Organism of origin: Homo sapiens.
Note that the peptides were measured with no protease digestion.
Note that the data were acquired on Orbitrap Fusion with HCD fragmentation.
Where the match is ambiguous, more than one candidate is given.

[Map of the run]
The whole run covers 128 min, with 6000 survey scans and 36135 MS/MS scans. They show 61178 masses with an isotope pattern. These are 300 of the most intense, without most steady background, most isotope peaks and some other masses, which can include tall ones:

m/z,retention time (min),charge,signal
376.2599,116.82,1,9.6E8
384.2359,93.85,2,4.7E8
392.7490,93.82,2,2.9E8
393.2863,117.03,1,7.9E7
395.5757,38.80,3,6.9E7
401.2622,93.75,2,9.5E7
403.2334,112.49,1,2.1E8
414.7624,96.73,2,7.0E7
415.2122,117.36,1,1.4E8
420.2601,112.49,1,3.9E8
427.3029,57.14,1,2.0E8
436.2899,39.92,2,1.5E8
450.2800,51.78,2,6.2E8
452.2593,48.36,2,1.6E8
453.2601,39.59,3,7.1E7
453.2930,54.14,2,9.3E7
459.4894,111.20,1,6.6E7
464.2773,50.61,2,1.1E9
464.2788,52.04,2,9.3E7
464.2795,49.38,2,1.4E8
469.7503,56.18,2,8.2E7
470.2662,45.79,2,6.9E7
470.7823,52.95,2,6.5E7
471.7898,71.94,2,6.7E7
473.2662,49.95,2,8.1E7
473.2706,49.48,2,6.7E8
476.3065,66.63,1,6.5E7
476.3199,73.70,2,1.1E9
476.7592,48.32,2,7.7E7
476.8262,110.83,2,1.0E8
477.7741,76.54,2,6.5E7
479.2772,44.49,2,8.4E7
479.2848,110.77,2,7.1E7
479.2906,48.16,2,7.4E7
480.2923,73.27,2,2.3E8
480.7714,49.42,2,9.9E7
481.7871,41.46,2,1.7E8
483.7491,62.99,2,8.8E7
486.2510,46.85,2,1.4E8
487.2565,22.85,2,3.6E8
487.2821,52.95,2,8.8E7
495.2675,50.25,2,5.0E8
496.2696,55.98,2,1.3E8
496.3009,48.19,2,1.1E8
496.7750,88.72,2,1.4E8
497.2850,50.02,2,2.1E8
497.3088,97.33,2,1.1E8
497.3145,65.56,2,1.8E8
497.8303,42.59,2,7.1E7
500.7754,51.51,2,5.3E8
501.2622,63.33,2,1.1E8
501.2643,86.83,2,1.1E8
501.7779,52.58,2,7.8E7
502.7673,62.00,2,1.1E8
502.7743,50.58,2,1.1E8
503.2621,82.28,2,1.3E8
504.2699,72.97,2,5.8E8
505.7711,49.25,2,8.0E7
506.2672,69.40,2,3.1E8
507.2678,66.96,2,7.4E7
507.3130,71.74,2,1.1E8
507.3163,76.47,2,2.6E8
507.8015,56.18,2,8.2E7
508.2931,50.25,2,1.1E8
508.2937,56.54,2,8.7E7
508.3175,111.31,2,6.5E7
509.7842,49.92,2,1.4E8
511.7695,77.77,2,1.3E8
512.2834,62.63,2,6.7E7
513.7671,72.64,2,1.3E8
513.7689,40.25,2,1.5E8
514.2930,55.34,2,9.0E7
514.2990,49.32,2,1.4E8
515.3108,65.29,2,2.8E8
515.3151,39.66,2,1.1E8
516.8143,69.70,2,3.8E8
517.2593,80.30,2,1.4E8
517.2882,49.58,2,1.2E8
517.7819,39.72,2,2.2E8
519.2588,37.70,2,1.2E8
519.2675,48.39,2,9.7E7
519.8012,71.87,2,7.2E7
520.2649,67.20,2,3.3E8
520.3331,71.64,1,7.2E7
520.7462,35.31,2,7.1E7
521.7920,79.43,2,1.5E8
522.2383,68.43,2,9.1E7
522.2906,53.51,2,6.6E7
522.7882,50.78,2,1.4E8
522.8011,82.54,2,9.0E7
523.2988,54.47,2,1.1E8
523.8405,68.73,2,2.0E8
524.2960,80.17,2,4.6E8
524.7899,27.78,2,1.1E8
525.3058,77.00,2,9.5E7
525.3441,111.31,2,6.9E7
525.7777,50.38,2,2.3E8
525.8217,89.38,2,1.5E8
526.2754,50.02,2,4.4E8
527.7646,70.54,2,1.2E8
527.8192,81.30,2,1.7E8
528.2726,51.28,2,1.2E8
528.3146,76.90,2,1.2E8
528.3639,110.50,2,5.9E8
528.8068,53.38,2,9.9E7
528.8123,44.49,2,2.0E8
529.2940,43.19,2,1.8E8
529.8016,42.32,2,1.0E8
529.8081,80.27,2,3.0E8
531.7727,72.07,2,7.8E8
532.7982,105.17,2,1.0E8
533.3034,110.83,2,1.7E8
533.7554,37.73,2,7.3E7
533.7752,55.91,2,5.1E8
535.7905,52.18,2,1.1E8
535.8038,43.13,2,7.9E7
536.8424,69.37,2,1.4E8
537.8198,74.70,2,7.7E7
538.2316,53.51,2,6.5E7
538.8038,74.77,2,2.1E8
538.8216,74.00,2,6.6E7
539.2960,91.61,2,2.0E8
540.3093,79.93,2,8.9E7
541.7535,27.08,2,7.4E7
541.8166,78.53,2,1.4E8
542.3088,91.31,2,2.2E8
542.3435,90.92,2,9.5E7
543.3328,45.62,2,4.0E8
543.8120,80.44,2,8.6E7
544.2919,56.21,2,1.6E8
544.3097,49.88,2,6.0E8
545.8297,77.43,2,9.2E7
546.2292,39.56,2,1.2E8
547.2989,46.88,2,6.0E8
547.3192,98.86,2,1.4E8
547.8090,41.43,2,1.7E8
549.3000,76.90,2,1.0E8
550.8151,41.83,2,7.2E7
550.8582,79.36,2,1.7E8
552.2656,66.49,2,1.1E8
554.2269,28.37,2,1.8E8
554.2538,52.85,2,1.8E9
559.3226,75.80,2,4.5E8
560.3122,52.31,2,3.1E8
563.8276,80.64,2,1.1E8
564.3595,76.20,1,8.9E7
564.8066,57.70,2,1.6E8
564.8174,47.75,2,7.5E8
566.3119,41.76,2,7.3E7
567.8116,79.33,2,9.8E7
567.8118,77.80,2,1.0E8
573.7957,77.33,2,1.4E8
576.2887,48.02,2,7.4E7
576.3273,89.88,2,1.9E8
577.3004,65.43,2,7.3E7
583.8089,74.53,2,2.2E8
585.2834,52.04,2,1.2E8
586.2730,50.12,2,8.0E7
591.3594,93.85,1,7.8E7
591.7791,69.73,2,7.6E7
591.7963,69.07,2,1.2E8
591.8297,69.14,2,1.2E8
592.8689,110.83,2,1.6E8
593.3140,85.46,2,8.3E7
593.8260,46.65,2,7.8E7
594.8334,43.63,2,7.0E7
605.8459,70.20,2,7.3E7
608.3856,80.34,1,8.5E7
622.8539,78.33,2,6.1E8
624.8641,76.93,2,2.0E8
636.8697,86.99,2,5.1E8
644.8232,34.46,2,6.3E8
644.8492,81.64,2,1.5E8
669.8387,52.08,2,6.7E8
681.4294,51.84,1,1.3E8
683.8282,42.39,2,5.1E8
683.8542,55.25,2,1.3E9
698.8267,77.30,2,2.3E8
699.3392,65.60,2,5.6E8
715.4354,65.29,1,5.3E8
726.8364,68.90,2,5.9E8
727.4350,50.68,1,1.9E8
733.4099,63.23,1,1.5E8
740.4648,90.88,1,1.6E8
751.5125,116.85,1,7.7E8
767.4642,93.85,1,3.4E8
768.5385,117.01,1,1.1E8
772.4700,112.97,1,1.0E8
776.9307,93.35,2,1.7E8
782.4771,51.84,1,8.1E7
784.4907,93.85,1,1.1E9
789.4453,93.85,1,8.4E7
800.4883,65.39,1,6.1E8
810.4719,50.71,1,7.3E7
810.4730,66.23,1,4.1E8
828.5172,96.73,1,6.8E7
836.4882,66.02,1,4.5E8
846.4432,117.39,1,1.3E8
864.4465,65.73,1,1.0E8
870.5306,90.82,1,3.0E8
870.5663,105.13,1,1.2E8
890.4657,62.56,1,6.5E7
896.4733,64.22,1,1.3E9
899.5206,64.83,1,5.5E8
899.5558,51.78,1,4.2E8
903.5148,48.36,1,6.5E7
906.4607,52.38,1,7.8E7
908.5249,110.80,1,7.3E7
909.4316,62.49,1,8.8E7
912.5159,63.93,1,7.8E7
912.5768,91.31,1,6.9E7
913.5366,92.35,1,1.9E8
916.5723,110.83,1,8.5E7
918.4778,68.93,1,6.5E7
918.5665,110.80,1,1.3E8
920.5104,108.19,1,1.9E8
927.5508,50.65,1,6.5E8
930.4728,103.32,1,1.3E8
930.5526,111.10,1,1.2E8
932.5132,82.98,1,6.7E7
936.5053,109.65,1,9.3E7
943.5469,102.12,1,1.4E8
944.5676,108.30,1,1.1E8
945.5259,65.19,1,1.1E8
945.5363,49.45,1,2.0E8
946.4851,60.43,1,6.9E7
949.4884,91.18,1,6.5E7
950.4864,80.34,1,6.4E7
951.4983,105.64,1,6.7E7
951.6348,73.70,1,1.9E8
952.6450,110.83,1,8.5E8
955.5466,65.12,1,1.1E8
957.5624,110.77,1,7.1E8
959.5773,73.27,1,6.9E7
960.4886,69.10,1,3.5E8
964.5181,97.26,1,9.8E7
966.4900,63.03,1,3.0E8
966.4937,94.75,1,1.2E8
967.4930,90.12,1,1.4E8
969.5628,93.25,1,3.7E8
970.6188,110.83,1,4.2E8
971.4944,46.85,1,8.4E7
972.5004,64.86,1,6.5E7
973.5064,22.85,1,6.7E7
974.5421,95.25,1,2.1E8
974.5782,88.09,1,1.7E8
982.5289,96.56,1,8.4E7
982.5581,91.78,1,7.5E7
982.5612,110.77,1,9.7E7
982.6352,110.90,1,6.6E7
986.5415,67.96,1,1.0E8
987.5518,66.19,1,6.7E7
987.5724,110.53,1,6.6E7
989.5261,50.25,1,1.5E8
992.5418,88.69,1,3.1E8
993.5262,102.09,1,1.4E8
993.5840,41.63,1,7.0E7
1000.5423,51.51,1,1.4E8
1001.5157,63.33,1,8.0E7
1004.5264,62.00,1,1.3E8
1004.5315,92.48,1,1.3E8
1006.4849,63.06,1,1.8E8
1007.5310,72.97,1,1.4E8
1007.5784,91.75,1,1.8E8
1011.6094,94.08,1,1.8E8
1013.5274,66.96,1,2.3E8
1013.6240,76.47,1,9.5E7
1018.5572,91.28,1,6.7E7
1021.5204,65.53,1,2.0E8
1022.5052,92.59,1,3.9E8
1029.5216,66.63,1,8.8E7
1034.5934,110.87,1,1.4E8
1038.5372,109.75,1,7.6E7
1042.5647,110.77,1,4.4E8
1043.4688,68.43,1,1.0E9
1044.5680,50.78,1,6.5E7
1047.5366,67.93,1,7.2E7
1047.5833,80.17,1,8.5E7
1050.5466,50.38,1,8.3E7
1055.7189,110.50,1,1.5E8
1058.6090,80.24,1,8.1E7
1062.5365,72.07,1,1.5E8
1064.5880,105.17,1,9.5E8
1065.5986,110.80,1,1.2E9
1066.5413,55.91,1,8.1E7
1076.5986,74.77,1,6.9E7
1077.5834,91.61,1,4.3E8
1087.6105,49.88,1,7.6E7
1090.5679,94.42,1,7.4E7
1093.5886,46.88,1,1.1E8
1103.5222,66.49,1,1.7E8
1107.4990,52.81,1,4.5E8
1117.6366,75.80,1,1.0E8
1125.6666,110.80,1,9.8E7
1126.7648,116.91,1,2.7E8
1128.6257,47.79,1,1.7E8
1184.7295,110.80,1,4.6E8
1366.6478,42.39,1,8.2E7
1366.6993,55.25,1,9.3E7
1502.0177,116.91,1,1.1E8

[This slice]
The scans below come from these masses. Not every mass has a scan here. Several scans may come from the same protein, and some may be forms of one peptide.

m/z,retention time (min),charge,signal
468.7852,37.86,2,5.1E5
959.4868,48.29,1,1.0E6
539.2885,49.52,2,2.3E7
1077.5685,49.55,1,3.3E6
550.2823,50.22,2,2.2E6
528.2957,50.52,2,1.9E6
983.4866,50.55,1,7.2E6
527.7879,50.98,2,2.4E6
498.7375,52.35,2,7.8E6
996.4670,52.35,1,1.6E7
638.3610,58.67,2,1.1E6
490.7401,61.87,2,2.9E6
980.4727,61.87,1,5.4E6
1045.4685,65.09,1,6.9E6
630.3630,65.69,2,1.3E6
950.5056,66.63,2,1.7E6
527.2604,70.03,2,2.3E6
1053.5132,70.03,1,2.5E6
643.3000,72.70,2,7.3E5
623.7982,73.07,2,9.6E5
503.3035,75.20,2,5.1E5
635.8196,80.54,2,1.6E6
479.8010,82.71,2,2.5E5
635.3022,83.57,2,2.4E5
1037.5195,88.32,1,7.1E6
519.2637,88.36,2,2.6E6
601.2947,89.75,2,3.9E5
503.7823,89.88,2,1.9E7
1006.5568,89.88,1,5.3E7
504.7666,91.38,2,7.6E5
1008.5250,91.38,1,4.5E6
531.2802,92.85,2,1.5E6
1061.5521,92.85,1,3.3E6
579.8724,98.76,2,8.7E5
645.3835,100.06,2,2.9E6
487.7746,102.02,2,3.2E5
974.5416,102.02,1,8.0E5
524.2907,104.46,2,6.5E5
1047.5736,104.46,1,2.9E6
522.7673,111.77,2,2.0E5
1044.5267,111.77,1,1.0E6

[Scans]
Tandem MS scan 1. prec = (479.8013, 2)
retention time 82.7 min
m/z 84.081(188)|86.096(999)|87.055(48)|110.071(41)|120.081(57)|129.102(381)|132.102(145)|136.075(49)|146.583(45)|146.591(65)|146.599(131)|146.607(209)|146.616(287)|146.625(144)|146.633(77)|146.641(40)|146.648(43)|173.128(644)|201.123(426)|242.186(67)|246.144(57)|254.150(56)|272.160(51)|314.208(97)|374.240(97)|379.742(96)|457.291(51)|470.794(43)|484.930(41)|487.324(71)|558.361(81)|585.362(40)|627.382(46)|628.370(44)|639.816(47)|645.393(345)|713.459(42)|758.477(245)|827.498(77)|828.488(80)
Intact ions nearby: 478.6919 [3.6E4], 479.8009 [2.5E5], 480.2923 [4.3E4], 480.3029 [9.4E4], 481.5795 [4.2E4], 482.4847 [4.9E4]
What it could be:
  SLISALKNL [high, 99%]
Fragment assignments: 86.096 [Imm-L/I], 173.128 [a2], 201.123 [b2], 645.393 [y6], 758.477 [y7], 84.081 [Imm-K-NH3], 132.102 [y1], 374.240 [y3], 314.208 [b3], 379.742 [y7^2+], 558.361 [y5], 827.498 [b8], 487.324 [y4], 242.186 [int(LK)], 246.144 [y2], 254.150 [int(ISA-H2O)], 272.160 [int(ISA)], 87.055 [Imm-N], 627.382 [y6-H2O], 628.370 [y6-NH3], 470.794 [precursor-H2O^2+], 713.459 [b7], 585.362 [b6]

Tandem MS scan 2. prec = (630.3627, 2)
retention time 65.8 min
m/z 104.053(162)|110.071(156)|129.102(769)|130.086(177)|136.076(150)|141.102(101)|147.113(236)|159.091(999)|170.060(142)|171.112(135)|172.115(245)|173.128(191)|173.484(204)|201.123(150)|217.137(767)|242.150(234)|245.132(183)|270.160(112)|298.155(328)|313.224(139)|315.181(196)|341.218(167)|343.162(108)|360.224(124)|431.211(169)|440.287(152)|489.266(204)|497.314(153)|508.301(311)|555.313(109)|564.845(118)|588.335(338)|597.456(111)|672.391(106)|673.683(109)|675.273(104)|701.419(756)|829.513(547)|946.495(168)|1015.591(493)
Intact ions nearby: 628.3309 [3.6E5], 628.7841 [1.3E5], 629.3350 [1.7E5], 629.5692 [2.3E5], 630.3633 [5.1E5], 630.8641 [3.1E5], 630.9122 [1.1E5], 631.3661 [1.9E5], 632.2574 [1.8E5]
What it could be:
  MLWKLVENVK [high, 99%]
Fragment assignments: 159.091 [Imm-W], 129.102 [y1-H2O], 217.137 [a2], 701.419 [y6], 829.513 [y7], 1015.591 [y8], 588.335 [y5], 508.301 [y8^2+], 147.113 [y1], 489.266 [y4], 315.181 [int(WK)], 245.132 [b2], 130.086 [y1-NH3], 431.211 [b3], 104.053 [Imm-M], 360.224 [y3], 564.845 [y9^2+], 343.162 [int(VEN)], 672.391 [b5]

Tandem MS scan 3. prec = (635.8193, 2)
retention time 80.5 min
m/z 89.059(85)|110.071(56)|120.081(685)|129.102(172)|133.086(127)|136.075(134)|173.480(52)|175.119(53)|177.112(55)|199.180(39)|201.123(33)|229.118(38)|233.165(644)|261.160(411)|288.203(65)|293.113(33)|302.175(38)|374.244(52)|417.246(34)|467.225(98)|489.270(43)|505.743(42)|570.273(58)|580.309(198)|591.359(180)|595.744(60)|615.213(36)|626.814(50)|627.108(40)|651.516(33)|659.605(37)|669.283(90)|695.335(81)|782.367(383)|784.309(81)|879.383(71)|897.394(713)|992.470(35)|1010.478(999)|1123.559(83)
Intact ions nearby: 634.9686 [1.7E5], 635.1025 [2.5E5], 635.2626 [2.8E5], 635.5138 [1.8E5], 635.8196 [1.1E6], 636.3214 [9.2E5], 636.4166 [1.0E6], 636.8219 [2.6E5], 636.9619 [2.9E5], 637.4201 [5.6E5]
What it could be:
  FLLDSDYERI [low, 60%]
  FLLDSDYERL [very low, 35%]
Fragment assignments for the leading candidate: 1010.478 [y8], 897.394 [y7], 120.081 [Imm-F], 233.165 [a2], 261.160 [b2], 782.367 [y6], 580.309 [y4], 136.075 [Imm-Y], 1123.559 [y9], 695.335 [y5], 879.383 [y7-H2O], 288.203 [y2], 570.273 [b9^2+], 374.244 [b3], 626.814 [precursor-H2O^2+], 489.270 [b4], 505.743 [y8^2+], 229.118 [int(LD)], 992.470 [y8-H2O], 417.246 [y3], 201.123 [int(LD-CO)], 293.113 [int(YE)]

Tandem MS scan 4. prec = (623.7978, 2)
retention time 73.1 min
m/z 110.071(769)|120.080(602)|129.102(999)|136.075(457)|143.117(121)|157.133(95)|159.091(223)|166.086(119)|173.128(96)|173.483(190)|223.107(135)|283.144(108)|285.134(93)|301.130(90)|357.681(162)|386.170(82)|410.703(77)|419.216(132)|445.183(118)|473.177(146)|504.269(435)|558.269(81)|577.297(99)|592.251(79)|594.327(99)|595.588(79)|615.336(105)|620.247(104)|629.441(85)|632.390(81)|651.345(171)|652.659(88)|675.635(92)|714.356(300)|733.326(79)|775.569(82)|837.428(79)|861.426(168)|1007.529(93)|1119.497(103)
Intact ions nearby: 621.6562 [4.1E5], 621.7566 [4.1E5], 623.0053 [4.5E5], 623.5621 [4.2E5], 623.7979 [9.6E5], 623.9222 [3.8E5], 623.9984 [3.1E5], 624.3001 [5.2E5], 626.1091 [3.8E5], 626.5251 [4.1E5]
What it could be:
  KLGDYHFYGF [high, 99%]
Fragment assignments: 110.071 [Imm-H], 120.080 [Imm-F], 136.075 [Imm-Y], 714.356 [b6], 861.426 [b7], 357.681 [b6^2+], 473.177 [int(GDYH)], 223.107 [y2], 166.086 [y1], 577.297 [b5], 386.170 [y3]

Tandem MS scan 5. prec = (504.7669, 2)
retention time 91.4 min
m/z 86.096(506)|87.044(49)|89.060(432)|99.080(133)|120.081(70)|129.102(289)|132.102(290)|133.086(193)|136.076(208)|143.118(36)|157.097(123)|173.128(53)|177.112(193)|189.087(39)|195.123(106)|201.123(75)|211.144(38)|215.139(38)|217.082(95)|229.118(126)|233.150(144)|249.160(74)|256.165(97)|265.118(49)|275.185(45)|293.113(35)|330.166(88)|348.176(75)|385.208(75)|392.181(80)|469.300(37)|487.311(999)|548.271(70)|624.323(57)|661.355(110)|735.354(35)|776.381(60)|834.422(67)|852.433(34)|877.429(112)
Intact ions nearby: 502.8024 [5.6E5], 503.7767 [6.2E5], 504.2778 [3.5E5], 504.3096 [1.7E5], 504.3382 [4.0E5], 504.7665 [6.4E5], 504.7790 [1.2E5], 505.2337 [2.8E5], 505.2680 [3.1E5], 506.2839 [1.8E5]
What it could be:
  GVVEYIDTL [high, 99%]
Fragment assignments: 86.096 [Imm-L/I], 132.102 [y1], 129.102 [a2], 136.076 [Imm-Y], 233.150 [y2], 229.118 [int(VE)], 157.097 [b2], 877.429 [b8], 661.355 [b6], 256.165 [b3], 217.082 [int(DT)], 330.166 [y3-H2O], 392.181 [int(VEY)], 348.176 [y3], 201.123 [int(VE-CO)], 385.208 [b4], 548.271 [b5], 834.422 [y7-H2O], 776.381 [b7], 624.323 [y5], 265.118 [int(EY-CO)], 189.087 [int(DT-CO)], 215.139 [y2-H2O], 735.354 [y6-H2O], 293.113 [int(EY)], 852.433 [y7]

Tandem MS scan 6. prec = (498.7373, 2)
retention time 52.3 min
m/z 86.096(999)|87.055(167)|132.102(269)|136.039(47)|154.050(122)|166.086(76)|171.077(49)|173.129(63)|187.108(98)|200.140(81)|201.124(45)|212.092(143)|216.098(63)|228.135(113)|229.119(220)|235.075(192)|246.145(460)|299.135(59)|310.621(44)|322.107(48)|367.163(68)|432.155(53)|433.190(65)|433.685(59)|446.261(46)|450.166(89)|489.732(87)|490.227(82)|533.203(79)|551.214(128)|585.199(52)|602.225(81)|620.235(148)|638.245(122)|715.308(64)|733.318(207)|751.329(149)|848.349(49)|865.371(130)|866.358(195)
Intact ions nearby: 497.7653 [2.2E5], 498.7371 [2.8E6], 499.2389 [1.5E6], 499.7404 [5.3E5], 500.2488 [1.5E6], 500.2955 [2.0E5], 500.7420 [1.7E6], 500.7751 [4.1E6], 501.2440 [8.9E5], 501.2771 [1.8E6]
What it could be:
  SM(+15.99)SQTSINL [high, 99%]
Fragment assignments: 86.096 [Imm-L/I], 246.145 [y2], 132.102 [y1], 229.119 [y2-NH3], 733.318 [b7-H2O], 235.075 [b2], 87.055 [Imm-N], 751.329 [b7], 620.235 [b6-H2O], 865.371 [b8], 551.214 [b5], 638.245 [b6], 228.135 [y2-H2O], 450.166 [b4], 489.732 [precursor-H2O^2+], 490.227 [precursor-NH3^2+], 533.203 [b5-H2O], 173.129 [int(SI-CO)], 216.098 [int(SQ)], 432.155 [b4-H2O], 848.349 [b8-NH3], 171.077 [b2-CH4SO], 322.107 [b3], 446.261 [y4], 201.124 [int(SI)]

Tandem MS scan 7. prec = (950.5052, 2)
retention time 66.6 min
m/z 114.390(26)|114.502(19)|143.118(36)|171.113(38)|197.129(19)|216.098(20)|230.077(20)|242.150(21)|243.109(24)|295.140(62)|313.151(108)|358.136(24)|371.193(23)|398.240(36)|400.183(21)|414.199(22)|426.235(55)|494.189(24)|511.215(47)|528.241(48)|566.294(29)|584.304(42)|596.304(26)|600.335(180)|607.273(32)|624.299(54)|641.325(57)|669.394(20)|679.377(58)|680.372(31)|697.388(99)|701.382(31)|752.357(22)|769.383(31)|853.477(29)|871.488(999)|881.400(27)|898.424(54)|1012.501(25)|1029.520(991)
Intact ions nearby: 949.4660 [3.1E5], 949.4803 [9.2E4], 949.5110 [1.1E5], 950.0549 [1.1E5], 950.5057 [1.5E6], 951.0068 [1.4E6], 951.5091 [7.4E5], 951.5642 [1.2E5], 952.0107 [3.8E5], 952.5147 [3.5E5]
What it could be: unidentified

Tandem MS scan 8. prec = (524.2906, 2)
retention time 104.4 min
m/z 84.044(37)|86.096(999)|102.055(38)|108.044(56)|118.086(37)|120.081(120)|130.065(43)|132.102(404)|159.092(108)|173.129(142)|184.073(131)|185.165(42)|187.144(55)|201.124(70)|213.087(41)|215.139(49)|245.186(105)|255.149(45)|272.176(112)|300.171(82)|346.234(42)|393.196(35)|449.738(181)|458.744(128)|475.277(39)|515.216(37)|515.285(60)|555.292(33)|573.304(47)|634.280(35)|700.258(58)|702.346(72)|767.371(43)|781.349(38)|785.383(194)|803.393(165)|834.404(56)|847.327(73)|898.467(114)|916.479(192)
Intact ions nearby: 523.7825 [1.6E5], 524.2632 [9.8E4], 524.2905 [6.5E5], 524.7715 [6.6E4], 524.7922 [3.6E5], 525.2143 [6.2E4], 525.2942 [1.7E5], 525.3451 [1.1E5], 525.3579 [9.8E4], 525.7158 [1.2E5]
What it could be:
  WLSSVETLL [fairly high, 85%]
  LSQFPETLL [very low, 10%]
Fragment assignments for the leading candidate: 86.096 [Imm-L/I], 132.102 [y1], 785.383 [b7-H2O], 916.479 [b8], 803.393 [b7], 173.129 [int(LS-CO)], 898.467 [b8-H2O], 272.176 [a2], 159.092 [Imm-W], 245.186 [y2], 300.171 [b2], 702.346 [b6], 201.124 [int(LS)], 515.285 [precursor-H2O^2+], 187.144 [int(TL-CO)], 215.139 [int(TL)], 573.304 [b5], 346.234 [y3], 475.277 [y4], 102.055 [Imm-E], 84.044 [Imm-E-H2O], 555.292 [b5-H2O]

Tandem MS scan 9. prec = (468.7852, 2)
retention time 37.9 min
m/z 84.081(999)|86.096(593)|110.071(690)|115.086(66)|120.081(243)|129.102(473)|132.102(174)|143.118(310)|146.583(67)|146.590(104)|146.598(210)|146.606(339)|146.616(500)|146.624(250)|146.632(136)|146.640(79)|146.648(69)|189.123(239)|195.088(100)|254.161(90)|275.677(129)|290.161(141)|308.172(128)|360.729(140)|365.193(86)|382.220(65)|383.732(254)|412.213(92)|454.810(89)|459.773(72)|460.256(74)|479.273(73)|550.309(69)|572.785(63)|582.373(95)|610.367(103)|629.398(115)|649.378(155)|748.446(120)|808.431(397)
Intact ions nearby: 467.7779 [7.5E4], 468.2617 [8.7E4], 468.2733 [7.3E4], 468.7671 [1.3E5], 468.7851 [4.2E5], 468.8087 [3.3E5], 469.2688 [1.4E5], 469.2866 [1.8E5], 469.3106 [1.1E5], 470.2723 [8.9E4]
What it could be:
  GLHGKGVVGL [high, 99%]
Fragment assignments: 84.081 [Imm-K-NH3], 110.071 [Imm-H], 86.096 [Imm-L/I], 143.118 [a2], 383.732 [y8^2+], 189.123 [y2], 132.102 [y1], 649.378 [b7], 290.161 [b3-H2O], 308.172 [b3], 748.446 [b8], 629.398 [y7], 365.193 [b4], 550.309 [b6]

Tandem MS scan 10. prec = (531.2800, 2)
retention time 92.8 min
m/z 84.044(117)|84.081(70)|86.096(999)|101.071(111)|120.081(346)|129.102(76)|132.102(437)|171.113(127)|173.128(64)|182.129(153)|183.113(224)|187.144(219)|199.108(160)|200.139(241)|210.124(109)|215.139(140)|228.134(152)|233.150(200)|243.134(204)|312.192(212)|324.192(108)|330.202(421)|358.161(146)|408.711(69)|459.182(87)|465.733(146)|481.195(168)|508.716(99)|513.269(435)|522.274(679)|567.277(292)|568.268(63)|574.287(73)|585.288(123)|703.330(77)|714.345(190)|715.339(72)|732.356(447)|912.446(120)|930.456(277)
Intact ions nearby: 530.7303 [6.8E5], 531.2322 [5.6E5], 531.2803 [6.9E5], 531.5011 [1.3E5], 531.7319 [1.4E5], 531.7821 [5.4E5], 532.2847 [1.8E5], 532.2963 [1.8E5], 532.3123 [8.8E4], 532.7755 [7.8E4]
What it could be:
  QVLEDFPTI [high, 99%]
Fragment assignments: 86.096 [Imm-L/I], 522.274 [precursor-H2O^2+], 732.356 [b6], 132.102 [y1], 330.202 [y3], 120.081 [Imm-F], 567.277 [b5-H2O], 930.456 [b8], 200.139 [a2], 312.192 [y3-H2O], 243.134 [int(LE)], 233.150 [y2], 714.345 [b6-H2O], 199.108 [int(PT)], 228.134 [b2], 358.161 [int(LED)], 215.139 [y2-H2O], 171.113 [int(PT-CO)], 585.288 [b5], 912.446 [b8-H2O], 84.044 [Imm-E-H2O], 101.071 [a1], 210.124 [b2-H2O], 324.192 [b3-NH3], 703.330 [y6-H2O], 574.287 [y5-H2O]

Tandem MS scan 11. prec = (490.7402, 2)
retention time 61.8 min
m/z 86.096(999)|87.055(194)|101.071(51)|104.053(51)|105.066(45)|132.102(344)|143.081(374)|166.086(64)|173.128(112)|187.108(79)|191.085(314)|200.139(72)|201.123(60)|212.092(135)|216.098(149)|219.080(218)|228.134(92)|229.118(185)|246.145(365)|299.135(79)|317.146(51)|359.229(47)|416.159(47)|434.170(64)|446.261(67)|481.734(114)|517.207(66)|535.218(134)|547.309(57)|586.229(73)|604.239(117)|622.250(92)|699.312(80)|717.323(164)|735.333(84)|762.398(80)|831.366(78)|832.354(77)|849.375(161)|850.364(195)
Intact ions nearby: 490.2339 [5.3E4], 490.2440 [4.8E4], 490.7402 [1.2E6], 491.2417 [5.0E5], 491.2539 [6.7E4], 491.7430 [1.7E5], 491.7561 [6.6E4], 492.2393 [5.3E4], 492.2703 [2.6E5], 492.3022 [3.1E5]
Compared with scan 6, this peptide measures about 15.99 Da lighter. Recurring here: that scan's y1, y2 and y4. Moved by the same mass: scan 6's b2 to 219.080, b4 to 434.170, b5 to 535.218, b6 to 622.250, b7 to 735.333.
What it could be:
  SMSQTSINL [high, 99%]
Fragment assignments: 86.096 [Imm-L/I], 246.145 [y2], 132.102 [y1], 191.085 [a2], 219.080 [b2], 87.055 [Imm-N], 229.118 [y2-NH3], 717.323 [b7-H2O], 849.375 [b8], 216.098 [int(SQ)], 535.218 [b5], 604.239 [b6-H2O], 481.734 [precursor-H2O^2+], 173.128 [int(SI-CO)], 228.134 [y2-H2O], 622.250 [b6], 735.333 [b7], 762.398 [y7], 299.135 [int(SQT-H2O)], 831.366 [b8-H2O], 832.354 [b8-NH3], 446.261 [y4], 517.207 [b5-H2O], 434.170 [b4], 201.123 [int(SI)], 547.309 [y5], 101.071 [Imm-Q], 104.053 [Imm-M], 317.146 [int(SQT)], 359.229 [y3], 416.159 [b4-H2O]

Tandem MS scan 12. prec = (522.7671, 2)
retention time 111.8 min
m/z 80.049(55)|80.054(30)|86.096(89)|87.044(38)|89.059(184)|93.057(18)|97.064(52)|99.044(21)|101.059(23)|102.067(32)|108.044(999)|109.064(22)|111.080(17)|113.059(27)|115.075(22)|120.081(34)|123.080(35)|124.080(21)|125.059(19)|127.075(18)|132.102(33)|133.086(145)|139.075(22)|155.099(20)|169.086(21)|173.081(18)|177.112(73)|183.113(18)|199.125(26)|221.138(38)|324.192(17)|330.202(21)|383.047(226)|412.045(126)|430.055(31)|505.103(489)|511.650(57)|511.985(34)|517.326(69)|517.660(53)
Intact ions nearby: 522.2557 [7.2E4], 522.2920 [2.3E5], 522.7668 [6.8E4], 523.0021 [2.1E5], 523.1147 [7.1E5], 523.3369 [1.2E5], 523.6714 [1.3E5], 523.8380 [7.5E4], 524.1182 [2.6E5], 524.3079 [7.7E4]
What it could be:
  (-17.03)-QVLEDFPTI [fairly high, 85%]
Fragment assignments: 86.096 [Imm-L/I], 120.081 [Imm-F], 132.102 [y1], 330.202 [y3], 183.113 [a2], 324.192 [b3]

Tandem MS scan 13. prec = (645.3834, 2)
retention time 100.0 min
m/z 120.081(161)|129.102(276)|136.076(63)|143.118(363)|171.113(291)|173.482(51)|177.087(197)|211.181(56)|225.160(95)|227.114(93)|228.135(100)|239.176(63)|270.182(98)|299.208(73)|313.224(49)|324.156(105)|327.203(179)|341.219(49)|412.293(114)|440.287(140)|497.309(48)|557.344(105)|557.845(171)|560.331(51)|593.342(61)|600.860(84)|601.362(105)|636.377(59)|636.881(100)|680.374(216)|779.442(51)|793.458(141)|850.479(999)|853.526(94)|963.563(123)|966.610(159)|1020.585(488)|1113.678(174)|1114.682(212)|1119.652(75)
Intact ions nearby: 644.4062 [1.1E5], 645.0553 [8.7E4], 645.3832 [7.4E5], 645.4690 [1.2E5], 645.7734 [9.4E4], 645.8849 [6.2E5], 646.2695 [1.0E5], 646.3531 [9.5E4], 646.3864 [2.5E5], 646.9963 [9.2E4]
What it could be:
  GLVGIGLSRLFSA [high, 99%]
Fragment assignments: 850.479 [y8], 1020.585 [y10], 143.118 [a2], 171.113 [b2], 680.374 [y6], 1114.682 [b11 isotope], 177.087 [y2], 327.203 [b4], 1113.678 [b11], 120.081 [Imm-F], 966.610 [b10], 793.458 [y7], 440.287 [b5], 963.563 [y9], 412.293 [a5], 324.156 [y3], 557.344 [b11^2+], 601.362 [b12^2+ isotope], 228.135 [int(GIG)], 270.182 [b3], 853.526 [b9], 600.860 [b12^2+], 1119.652 [y11], 299.208 [a4], 593.342 [y5], 636.377 [precursor-H2O^2+], 560.331 [y11^2+], 341.219 [int(GIGL)], 497.309 [b6]

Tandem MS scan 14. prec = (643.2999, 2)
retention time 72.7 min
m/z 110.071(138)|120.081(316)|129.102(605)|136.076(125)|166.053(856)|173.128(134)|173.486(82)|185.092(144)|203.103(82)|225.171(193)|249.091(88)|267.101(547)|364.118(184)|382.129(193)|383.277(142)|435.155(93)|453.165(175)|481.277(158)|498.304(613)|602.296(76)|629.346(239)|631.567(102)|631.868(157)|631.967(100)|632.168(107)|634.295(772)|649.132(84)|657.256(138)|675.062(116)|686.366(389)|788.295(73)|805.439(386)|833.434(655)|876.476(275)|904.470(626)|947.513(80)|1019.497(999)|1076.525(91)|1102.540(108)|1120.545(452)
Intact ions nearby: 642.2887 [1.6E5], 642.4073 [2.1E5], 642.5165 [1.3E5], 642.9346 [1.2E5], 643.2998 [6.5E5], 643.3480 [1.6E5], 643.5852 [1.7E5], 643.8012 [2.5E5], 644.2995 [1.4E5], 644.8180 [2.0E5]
What it could be:
  RILDMGFADTM(+15.99) [high, 99%]
Fragment assignments: 1019.497 [b9], 166.053 [y1], 634.295 [precursor-H2O^2+], 833.434 [b7], 904.470 [b8], 498.304 [b4], 267.101 [y2], 1120.545 [b10], 686.366 [b6], 805.439 [a7], 120.081 [Imm-F], 876.476 [a8], 629.346 [b5], 382.129 [y3], 364.118 [y3-H2O], 453.165 [y4], 481.277 [b4-NH3], 383.277 [b3], 657.256 [y6], 1102.540 [b10-H2O], 435.155 [y4-H2O], 249.091 [y2-H2O], 203.103 [y2-CH4SO], 788.295 [y7]

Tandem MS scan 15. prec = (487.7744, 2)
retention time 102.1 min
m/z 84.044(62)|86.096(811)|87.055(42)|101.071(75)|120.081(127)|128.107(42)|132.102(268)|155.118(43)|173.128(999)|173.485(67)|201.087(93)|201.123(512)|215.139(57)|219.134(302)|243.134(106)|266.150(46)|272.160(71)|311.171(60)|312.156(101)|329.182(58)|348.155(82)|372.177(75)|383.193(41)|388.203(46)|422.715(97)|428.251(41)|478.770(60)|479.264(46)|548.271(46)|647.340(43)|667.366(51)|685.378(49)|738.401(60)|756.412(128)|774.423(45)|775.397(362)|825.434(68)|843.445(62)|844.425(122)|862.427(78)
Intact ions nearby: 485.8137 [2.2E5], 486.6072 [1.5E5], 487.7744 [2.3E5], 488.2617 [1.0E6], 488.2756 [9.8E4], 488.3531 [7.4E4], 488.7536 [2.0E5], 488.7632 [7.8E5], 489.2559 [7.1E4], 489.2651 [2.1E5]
What it could be:
  TVLEELASI [high, 99%]
Fragment assignments: 173.128 [a2], 86.096 [Imm-L/I], 201.123 [b2], 219.134 [y2], 132.102 [y1], 756.412 [b7], 243.134 [int(LE)], 372.177 [int(LEE)], 272.160 [y3-H2O], 825.434 [b8-H2O], 843.445 [b8], 84.044 [Imm-E-H2O], 478.770 [precursor-H2O^2+], 738.401 [b7-H2O], 215.139 [int(LE-CO)], 667.366 [b6-H2O], 685.378 [b6], 479.264 [precursor-NH3^2+], 774.423 [y7]

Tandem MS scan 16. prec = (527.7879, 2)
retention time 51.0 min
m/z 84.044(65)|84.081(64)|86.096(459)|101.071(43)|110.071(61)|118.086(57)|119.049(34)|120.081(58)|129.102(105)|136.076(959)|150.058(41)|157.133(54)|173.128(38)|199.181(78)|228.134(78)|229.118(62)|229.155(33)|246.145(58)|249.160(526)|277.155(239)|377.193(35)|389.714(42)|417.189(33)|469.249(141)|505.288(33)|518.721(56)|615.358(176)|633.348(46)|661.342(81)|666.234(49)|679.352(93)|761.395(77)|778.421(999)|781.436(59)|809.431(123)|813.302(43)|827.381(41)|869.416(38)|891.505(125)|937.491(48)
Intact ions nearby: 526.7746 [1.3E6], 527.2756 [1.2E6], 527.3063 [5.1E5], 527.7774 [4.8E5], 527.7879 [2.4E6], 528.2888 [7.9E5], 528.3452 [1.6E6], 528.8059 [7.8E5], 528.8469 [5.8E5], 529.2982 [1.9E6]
What it could be:
  YLYGRGVQV [high, 99%]
Fragment assignments: 778.421 [y7], 136.076 [Imm-Y], 249.160 [a2], 86.096 [Imm-L/I], 277.155 [b2], 615.358 [y6], 469.249 [b8^2+], 891.505 [y8], 809.431 [b7], 228.134 [y2-H2O], 761.395 [y7-NH3], 84.044 [Imm-Q-NH3], 229.118 [y2-NH3], 781.436 [a7], 246.145 [y2], 118.086 [y1], 937.491 [b8], 101.071 [Imm-Q], 389.714 [y7^2+], 377.193 [int(YGR)]

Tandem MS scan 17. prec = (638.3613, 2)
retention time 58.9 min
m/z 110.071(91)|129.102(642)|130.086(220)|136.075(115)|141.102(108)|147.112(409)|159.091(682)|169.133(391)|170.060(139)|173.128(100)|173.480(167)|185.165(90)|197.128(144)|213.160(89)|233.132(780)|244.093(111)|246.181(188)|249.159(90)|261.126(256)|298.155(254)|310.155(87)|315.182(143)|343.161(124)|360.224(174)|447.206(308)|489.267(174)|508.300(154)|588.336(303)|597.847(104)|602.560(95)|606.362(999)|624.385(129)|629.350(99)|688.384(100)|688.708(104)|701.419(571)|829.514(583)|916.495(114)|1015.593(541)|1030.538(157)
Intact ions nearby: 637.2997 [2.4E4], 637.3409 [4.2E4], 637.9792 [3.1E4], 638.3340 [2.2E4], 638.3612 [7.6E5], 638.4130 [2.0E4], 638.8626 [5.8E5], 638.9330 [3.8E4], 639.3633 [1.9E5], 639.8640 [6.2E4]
Against scan 2, this peptide measures about 16.00 Da heavier. The peaks in common include scan 2's y1, y3, y4, y5, y6, y7, y8 and y8^2+. Moved by the same mass: that scan's b2 to 261.126, b3 to 447.206, b5 to 688.384.
What it could be:
  M(+15.99)LWKLVENVK [high, 99%]
Fragment assignments: 606.362 [precursor-CH4SO^2+], 233.132 [a2], 159.091 [Imm-W], 129.102 [y1-H2O], 829.514 [y7], 701.419 [y6], 1015.593 [y8], 147.112 [y1], 447.206 [b3], 588.336 [y5], 261.126 [b2], 130.086 [y1-NH3], 246.181 [y2], 360.224 [y3], 489.267 [y4], 1030.538 [b8], 508.300 [y8^2+], 197.128 [b2-CH4SO], 315.182 [int(WK)], 624.385 [b5-CH4SO], 343.161 [int(VEN)], 916.495 [b7], 244.093 [int(EN)], 688.384 [b5], 629.350 [precursor-H2O^2+], 185.165 [int(LV-CO)], 213.160 [int(LV)]

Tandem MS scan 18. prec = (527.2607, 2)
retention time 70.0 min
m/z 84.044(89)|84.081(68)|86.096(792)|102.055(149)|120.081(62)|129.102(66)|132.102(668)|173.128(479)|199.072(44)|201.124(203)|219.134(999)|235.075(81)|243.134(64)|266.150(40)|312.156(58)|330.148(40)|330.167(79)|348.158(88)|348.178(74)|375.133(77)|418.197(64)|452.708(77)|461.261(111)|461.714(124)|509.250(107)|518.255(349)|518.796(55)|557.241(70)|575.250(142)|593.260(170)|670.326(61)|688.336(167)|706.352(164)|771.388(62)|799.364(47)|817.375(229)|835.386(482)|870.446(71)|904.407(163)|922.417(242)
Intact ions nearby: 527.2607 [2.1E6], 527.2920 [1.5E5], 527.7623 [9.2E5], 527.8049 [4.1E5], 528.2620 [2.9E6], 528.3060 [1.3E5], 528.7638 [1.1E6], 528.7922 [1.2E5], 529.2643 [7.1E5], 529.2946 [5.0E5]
What it could be:
  SLM(+15.99)SGTLESL [high, 99%]
Fragment assignments: 219.134 [y2], 86.096 [Imm-L/I], 132.102 [y1], 835.386 [b8], 173.128 [a2], 518.255 [precursor-H2O^2+], 922.417 [b9], 817.375 [b8-H2O], 201.124 [b2], 593.260 [b6], 688.336 [b7-H2O], 904.407 [b9-H2O], 102.055 [Imm-E], 575.250 [b6-H2O], 461.261 [y4], 84.044 [Imm-E-H2O], 348.158 [b3], 235.075 [int(M(+15.99)S)], 330.167 [y3-H2O], 348.178 [y3], 243.134 [int(LE)], 771.388 [b8-CH4SO], 330.148 [b3-H2O]

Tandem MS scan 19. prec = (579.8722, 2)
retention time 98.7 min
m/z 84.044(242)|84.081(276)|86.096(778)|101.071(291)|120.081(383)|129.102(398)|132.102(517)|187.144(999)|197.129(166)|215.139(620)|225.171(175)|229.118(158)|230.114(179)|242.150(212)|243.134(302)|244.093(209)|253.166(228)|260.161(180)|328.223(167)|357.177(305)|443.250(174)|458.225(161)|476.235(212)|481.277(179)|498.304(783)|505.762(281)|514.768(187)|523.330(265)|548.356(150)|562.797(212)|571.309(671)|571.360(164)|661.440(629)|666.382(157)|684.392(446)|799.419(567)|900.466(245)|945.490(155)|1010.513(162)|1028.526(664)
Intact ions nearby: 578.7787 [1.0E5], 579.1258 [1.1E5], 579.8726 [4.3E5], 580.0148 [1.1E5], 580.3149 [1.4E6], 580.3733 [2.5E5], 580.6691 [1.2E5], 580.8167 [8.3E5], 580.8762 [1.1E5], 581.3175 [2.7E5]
What it could be:
  ILRDLLRFL [fairly high, 85%]
Fragment assignments: 498.304 [b4], 86.096 [Imm-L/I], 661.440 [y5], 132.102 [y1], 120.081 [Imm-F], 523.330 [y8^2+], 481.277 [b4-NH3], 571.360 [precursor-NH3^2+], 548.356 [y4]
Probable second peptide in the scan: TLLDQLDTQL, 2+, precursor 580.31. Ions: 215.139 [b2], 260.161 [y2], 328.223 [b3], 443.250 [b4], 476.235 [y4], 571.309 [b5], 684.392 [b6], 799.419 [b7], 900.466 [b8], 945.490 [y8], 1028.526 [b9]

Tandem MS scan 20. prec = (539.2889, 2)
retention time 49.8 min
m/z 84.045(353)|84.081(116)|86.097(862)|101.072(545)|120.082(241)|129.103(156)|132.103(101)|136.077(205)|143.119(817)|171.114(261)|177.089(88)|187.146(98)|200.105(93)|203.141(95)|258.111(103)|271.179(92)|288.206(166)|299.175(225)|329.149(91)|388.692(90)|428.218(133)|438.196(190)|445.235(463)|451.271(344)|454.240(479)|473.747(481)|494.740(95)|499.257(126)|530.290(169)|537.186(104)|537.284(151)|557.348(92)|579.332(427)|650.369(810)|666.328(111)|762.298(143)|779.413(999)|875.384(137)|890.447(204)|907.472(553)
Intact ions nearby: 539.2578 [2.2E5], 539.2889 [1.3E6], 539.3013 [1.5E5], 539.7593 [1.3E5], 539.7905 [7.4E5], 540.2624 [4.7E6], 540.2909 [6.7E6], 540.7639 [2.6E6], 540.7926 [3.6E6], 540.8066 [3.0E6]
What it could be:
  GLQEAQYRL [high, 99%]
Fragment assignments: 779.413 [y6], 86.097 [Imm-L/I], 143.119 [a2], 650.369 [y5], 907.472 [y7], 101.072 [Imm-Q], 473.747 [b8^2+], 454.240 [y7^2+], 445.235 [y7-H2O^2+], 579.332 [y4], 84.045 [Imm-E-H2O], 451.271 [y3], 171.114 [b2], 299.175 [b3], 136.077 [Imm-Y], 890.447 [y7-NH3], 530.290 [precursor-H2O^2+], 288.206 [y2], 428.218 [b4], 499.257 [b5], 258.111 [int(QE)], 132.103 [y1], 200.105 [int(AQ)], 271.179 [a3], 329.149 [int(QEA)]

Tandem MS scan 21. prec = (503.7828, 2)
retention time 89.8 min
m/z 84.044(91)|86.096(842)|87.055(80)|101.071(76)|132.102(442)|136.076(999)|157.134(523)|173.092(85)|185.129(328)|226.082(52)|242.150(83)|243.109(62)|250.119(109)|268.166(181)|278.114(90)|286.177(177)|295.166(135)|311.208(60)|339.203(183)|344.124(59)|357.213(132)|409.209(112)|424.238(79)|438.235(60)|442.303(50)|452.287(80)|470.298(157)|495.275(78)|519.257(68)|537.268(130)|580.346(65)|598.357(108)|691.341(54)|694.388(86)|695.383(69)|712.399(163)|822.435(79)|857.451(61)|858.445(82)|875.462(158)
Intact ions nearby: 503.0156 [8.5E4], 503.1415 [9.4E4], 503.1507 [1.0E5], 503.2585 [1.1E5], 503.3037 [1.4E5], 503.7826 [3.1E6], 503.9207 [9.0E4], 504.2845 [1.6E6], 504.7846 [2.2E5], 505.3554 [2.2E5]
What it could be:
  ALTALQNYL [high, 99%]
Fragment assignments: 136.076 [Imm-Y], 86.096 [Imm-L/I], 157.134 [a2], 132.102 [y1], 185.129 [b2], 339.203 [b4-H2O], 268.166 [b3-H2O], 286.177 [b3], 712.399 [b7], 875.462 [b8], 470.298 [b5], 295.166 [y2], 357.213 [b4], 537.268 [y4], 409.209 [y3], 250.119 [int(NY-CO)], 598.357 [b6], 84.044 [Imm-Q-NH3], 278.114 [int(NY)], 694.388 [b7-H2O], 173.092 [int(TA)], 242.150 [int(LQ)], 87.055 [Imm-N], 452.287 [b5-H2O], 822.435 [y7], 101.071 [Imm-Q], 519.257 [y4-H2O], 580.346 [b6-H2O], 243.109 [int(QN)], 857.451 [b8-H2O], 442.303 [a5]

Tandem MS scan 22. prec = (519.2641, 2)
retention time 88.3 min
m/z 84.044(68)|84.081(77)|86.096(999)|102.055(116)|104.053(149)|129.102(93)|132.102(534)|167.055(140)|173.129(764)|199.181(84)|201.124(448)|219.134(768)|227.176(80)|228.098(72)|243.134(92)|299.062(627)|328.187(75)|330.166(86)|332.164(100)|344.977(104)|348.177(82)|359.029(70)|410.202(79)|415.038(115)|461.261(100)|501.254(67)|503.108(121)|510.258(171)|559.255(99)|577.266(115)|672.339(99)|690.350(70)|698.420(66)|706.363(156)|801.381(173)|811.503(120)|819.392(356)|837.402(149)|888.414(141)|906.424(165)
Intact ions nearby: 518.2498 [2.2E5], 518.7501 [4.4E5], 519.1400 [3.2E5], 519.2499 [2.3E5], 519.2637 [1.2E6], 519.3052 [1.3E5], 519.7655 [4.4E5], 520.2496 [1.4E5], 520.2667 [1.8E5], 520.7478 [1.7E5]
Against scan 18, the neutral mass is about 15.99 Da lighter. Recurring here: scan 18's b2, y1, y2, y3 and y4. Shifted by that mass: scan 18's b3 to 332.164, b6 to 577.266, b8 to 819.392, b9 to 906.424.
What it could be:
  SLMSGTLESL [high, 99%]
Fragment assignments: 86.096 [Imm-L/I], 219.134 [y2], 173.129 [a2], 132.102 [y1], 201.124 [b2], 819.392 [b8], 801.381 [b8-H2O], 510.258 [precursor-H2O^2+], 906.424 [b9], 706.363 [y7], 837.402 [y8], 104.053 [Imm-M], 888.414 [b9-H2O], 102.055 [Imm-E], 577.266 [b6], 461.261 [y4], 332.164 [b3], 559.255 [b6-H2O], 672.339 [b7-H2O], 243.134 [int(LE)], 330.166 [y3-H2O], 348.177 [y3], 690.350 [b7], 84.044 [Imm-E-H2O]

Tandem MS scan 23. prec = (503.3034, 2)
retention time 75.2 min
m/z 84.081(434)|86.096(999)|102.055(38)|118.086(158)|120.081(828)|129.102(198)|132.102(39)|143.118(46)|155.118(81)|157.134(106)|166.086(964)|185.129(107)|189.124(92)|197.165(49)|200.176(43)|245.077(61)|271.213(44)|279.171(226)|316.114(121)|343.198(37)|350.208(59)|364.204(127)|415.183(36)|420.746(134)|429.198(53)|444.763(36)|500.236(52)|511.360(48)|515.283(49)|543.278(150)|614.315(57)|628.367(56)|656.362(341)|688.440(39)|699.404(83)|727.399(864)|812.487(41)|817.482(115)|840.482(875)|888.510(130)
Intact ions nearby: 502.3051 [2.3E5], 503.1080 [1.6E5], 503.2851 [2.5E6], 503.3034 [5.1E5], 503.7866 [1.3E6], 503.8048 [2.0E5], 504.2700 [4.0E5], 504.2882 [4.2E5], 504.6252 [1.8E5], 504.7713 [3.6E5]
What it could be:
  KLIFSVEAV [fairly high, 90%]
Fragment assignments: 86.096 [Imm-L/I], 120.081 [Imm-F], 84.081 [Imm-K-NH3], 118.086 [y1], 888.510 [b8], 817.482 [b7], 189.124 [y2], 688.440 [b6], 102.055 [Imm-E], 444.763 [b8^2+]

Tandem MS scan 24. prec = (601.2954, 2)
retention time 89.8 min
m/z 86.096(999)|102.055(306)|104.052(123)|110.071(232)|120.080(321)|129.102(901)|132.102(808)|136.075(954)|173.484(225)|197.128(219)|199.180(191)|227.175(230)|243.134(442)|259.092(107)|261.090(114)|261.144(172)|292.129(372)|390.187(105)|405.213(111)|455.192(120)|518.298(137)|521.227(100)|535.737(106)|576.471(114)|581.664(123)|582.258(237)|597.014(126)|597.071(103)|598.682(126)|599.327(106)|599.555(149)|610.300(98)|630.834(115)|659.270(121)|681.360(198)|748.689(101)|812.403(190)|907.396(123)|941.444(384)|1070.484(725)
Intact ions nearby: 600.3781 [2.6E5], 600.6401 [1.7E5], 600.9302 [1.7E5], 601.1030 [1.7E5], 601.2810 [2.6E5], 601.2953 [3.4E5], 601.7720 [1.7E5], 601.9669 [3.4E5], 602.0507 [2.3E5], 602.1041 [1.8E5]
What it could be:
  IIYQYMEEI [high, 99%]
Fragment assignments: 86.096 [Imm-L/I], 136.075 [Imm-Y], 132.102 [y1], 1070.484 [b8], 243.134 [y2-H2O], 941.444 [b7], 292.129 [int(YQ)], 102.055 [Imm-E], 227.175 [b2], 681.360 [b5], 199.180 [a2], 812.403 [b6], 261.144 [y2], 518.298 [b4], 104.052 [Imm-M], 455.192 [int(YQY)], 261.090 [int(ME)], 405.213 [int(IYQ)], 259.092 [int(EE)], 390.187 [y3], 521.227 [y4]

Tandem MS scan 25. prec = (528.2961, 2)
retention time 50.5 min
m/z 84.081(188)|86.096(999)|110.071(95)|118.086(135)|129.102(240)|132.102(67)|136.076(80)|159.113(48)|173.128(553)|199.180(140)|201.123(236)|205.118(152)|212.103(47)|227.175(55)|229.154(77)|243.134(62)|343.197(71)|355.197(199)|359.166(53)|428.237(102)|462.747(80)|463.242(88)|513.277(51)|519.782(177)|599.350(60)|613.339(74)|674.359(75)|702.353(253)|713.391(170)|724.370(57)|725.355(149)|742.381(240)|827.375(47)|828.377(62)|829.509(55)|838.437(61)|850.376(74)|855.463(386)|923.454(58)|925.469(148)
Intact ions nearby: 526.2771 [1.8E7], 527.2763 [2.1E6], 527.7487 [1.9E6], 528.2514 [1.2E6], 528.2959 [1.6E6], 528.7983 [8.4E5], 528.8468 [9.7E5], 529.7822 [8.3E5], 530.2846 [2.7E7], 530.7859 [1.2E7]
What it could be:
  SLLERNPNL [high, 99%]
Fragment assignments: 86.096 [Imm-L/I], 173.128 [a2], 855.463 [y7], 742.381 [y6], 201.123 [b2], 519.782 [precursor-NH3^2+], 713.391 [b6], 725.355 [y6-NH3], 199.180 [int(LL-CO)], 428.237 [y7^2+], 462.747 [b8^2+], 613.339 [y5], 343.197 [y3], 132.102 [y1], 243.134 [int(LE)], 838.437 [y7-NH3], 599.350 [b5], 724.370 [y6-H2O], 227.175 [int(LL)], 513.277 [int(LERN)], 212.103 [int(NP)]

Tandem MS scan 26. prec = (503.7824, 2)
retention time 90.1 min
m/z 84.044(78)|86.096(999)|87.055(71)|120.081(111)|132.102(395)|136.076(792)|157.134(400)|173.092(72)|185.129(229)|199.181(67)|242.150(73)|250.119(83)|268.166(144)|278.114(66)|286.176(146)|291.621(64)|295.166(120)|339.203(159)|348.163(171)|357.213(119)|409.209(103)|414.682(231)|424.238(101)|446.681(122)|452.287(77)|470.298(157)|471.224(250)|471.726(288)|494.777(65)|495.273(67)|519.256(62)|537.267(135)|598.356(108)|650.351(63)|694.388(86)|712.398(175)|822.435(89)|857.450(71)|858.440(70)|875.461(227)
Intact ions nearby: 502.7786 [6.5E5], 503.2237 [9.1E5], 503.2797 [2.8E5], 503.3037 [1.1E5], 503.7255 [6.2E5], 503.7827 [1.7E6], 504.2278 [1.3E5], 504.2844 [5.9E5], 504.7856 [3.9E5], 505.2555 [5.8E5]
The same precursor as scan 21 and at about the same time. Recurring here: that scan's b6, b7, b8, y1, y2, y3, y4 and y7.
What it could be:
  ALTALQNYL [high, 99%]
Fragment assignments: 86.096 [Imm-L/I], 136.076 [Imm-Y], 157.134 [a2], 132.102 [y1], 185.129 [b2], 875.461 [b8], 712.398 [b7], 339.203 [b4-H2O], 470.298 [b5], 286.176 [b3], 268.166 [b3-H2O], 537.267 [y4], 295.166 [y2], 357.213 [b4], 598.356 [b6], 409.209 [y3], 822.435 [y7], 694.388 [b7-H2O], 250.119 [int(NY-CO)], 84.044 [Imm-Q-NH3], 452.287 [b5-H2O], 242.150 [int(LQ)], 173.092 [int(TA)], 857.450 [b8-H2O], 87.055 [Imm-N], 858.440 [b8-NH3], 495.273 [precursor-NH3^2+], 278.114 [int(NY)], 494.777 [precursor-H2O^2+], 650.351 [y5], 519.256 [y4-H2O]

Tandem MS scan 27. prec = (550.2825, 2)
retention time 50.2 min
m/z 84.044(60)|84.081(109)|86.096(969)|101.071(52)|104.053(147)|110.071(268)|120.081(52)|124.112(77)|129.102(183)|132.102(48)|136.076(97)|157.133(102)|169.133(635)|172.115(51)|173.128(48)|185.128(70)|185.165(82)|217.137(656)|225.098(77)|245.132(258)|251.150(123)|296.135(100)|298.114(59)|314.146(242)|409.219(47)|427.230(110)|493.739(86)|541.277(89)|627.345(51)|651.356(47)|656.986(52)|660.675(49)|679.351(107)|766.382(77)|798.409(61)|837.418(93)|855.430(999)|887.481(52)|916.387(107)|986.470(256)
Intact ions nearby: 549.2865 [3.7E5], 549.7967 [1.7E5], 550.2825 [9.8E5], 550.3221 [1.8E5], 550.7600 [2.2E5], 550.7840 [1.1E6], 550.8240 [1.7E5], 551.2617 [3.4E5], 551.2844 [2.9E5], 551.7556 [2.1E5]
What it could be:
  IMGGNSILHSA [high, 99%]
Fragment assignments: 855.430 [y9], 86.096 [Imm-L/I], 217.137 [a2], 110.071 [Imm-H], 245.132 [b2], 986.470 [y10], 314.146 [y3], 104.053 [Imm-M], 251.150 [int(LH)], 427.230 [y4], 296.135 [y3-H2O], 837.418 [y9-H2O], 541.277 [precursor-H2O^2+], 493.739 [y10^2+], 225.098 [int(HS)], 798.409 [y8], 627.345 [y6], 409.219 [y4-H2O]

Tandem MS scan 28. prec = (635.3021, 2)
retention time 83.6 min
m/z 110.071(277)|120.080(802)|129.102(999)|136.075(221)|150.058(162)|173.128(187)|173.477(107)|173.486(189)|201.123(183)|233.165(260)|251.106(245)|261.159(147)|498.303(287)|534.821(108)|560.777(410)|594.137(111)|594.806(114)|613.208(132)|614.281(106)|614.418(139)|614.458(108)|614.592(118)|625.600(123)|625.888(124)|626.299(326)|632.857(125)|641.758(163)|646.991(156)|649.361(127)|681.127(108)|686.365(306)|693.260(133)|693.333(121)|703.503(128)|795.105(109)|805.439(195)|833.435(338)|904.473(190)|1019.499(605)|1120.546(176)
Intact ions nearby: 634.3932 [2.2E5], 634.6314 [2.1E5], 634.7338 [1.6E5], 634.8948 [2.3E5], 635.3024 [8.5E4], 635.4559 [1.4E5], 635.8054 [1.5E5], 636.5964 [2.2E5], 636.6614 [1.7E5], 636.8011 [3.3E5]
Against scan 14, this peptide measures about 16.00 Da lighter. The peaks in common include that scan's b4, b6, b7, b8, b9 and b10. Shifted by that mass: that scan's y1 to 150.058, y2 to 251.106.
What it could be:
  RILDMGFADTM [high, 99%]
Fragment assignments: 120.080 [Imm-F], 1019.499 [b9], 560.777 [b10^2+], 833.435 [b7], 626.299 [precursor-H2O^2+], 686.365 [b6], 498.303 [b4], 251.106 [y2], 805.439 [a7], 904.473 [b8], 1120.546 [b10], 150.058 [y1]

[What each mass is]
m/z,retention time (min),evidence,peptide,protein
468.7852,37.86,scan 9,GLHGKGVVGL,SBF1
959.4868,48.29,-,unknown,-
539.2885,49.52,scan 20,GLQEAQYRL,DDX10
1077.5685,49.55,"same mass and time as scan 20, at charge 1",GLQEAQYRL,DDX10
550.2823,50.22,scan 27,IMGGNSILHSA,STXBP6
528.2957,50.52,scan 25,SLLERNPNL,RANBP9
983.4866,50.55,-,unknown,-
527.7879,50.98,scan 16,YLYGRGVQV,SEL1L
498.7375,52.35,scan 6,SM(+15.99)SQTSINL,PHC3
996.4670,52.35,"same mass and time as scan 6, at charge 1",SM(+15.99)SQTSINL,PHC3
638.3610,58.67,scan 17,M(+15.99)LWKLVENVK,TFAP2B
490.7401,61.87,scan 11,SMSQTSINL,PHC3
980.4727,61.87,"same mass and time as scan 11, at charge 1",SMSQTSINL,PHC3
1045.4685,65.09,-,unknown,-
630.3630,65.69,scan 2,MLWKLVENVK,TFAP2B
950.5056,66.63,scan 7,unknown,-
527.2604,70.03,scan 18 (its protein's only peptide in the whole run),SLM(+15.99)SGTLESL,TBC1D10B (rests on one peptide)
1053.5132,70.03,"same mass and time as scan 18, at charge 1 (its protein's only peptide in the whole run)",SLM(+15.99)SGTLESL,TBC1D10B (rests on one peptide)
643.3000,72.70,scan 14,RILDMGFADTM(+15.99),DDX10
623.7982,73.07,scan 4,KLGDYHFYGF,SEL1L
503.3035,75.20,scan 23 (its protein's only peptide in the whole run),KLIFSVEAV,AACS (rests on one peptide)
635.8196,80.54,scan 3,FLLDSDYERI (I or L uncertain),SBF1 (or a close relative)
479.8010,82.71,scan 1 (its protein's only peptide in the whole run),SLISALKNL,ARHGAP26 (rests on one peptide)
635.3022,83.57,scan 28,RILDMGFADTM,DDX10
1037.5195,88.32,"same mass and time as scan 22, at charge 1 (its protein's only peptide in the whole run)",SLMSGTLESL,TBC1D10B (rests on one peptide)
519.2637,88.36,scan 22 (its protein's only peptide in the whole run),SLMSGTLESL,TBC1D10B (rests on one peptide)
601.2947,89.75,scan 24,IIYQYMEEI,FDFT1
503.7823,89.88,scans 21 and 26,ALTALQNYL,TFAP2B
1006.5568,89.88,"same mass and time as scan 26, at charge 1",ALTALQNYL,TFAP2B
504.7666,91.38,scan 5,GVVEYIDTL,POLR2B
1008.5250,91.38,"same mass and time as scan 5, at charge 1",GVVEYIDTL,POLR2B
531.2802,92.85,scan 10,QVLEDFPTI,FDFT1
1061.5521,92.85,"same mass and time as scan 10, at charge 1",QVLEDFPTI,FDFT1
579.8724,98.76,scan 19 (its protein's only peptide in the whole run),ILRDLLRFL,TRPV2 (rests on one peptide)
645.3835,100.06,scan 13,GLVGIGLSRLFSA,FDFT1
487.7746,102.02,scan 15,TVLEELASI,RANBP9
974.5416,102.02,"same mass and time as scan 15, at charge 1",TVLEELASI,RANBP9
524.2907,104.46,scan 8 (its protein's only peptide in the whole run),WLSSVETLL,HAUS5 (rests on one peptide)
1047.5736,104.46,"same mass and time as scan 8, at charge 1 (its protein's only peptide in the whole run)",WLSSVETLL,HAUS5 (rests on one peptide)
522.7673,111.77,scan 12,(-17.03)-QVLEDFPTI,FDFT1
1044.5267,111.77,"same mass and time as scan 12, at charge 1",(-17.03)-QVLEDFPTI,FDFT1

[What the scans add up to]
- Scans 2, 17, 21 and 26: 2 peptides of Transcription factor AP-2-beta (TFAP2B, Q92481). These scans cover residues 12-21 and 413-421 of its 460 residues.
- Scans 3 and 9: 2 peptides of Myotubularin-related protein 5 (SBF1, O95248). These scans cover residues 1212-1221 and 1524-1533 of its 1868 residues. 1 of the peptides could also come from a close relative.
- Scans 4 and 16: 2 peptides of Protein sel-1 homolog 1 (SEL1L, Q9UBV2). These scans cover residues 457-465 and 632-641 of its 794 residues.
- Scans 10, 12, 13 and 24: 3 peptides of Squalene synthase (FDFT1, P37268). These scans cover residues 120-128, 177-189 and 337-345 of its 417 residues.
- Scans 14, 20 and 28: 2 peptides of Probable ATP-dependent RNA helicase DDX10 (DDX10, Q13206). These scans cover residues 83-91 and 226-236 of its 875 residues.
- Scans 15 and 25: 2 peptides of Ran-binding protein 9 (RANBP9, Q96S59). These scans cover residues 396-404 and 432-440 of its 729 residues.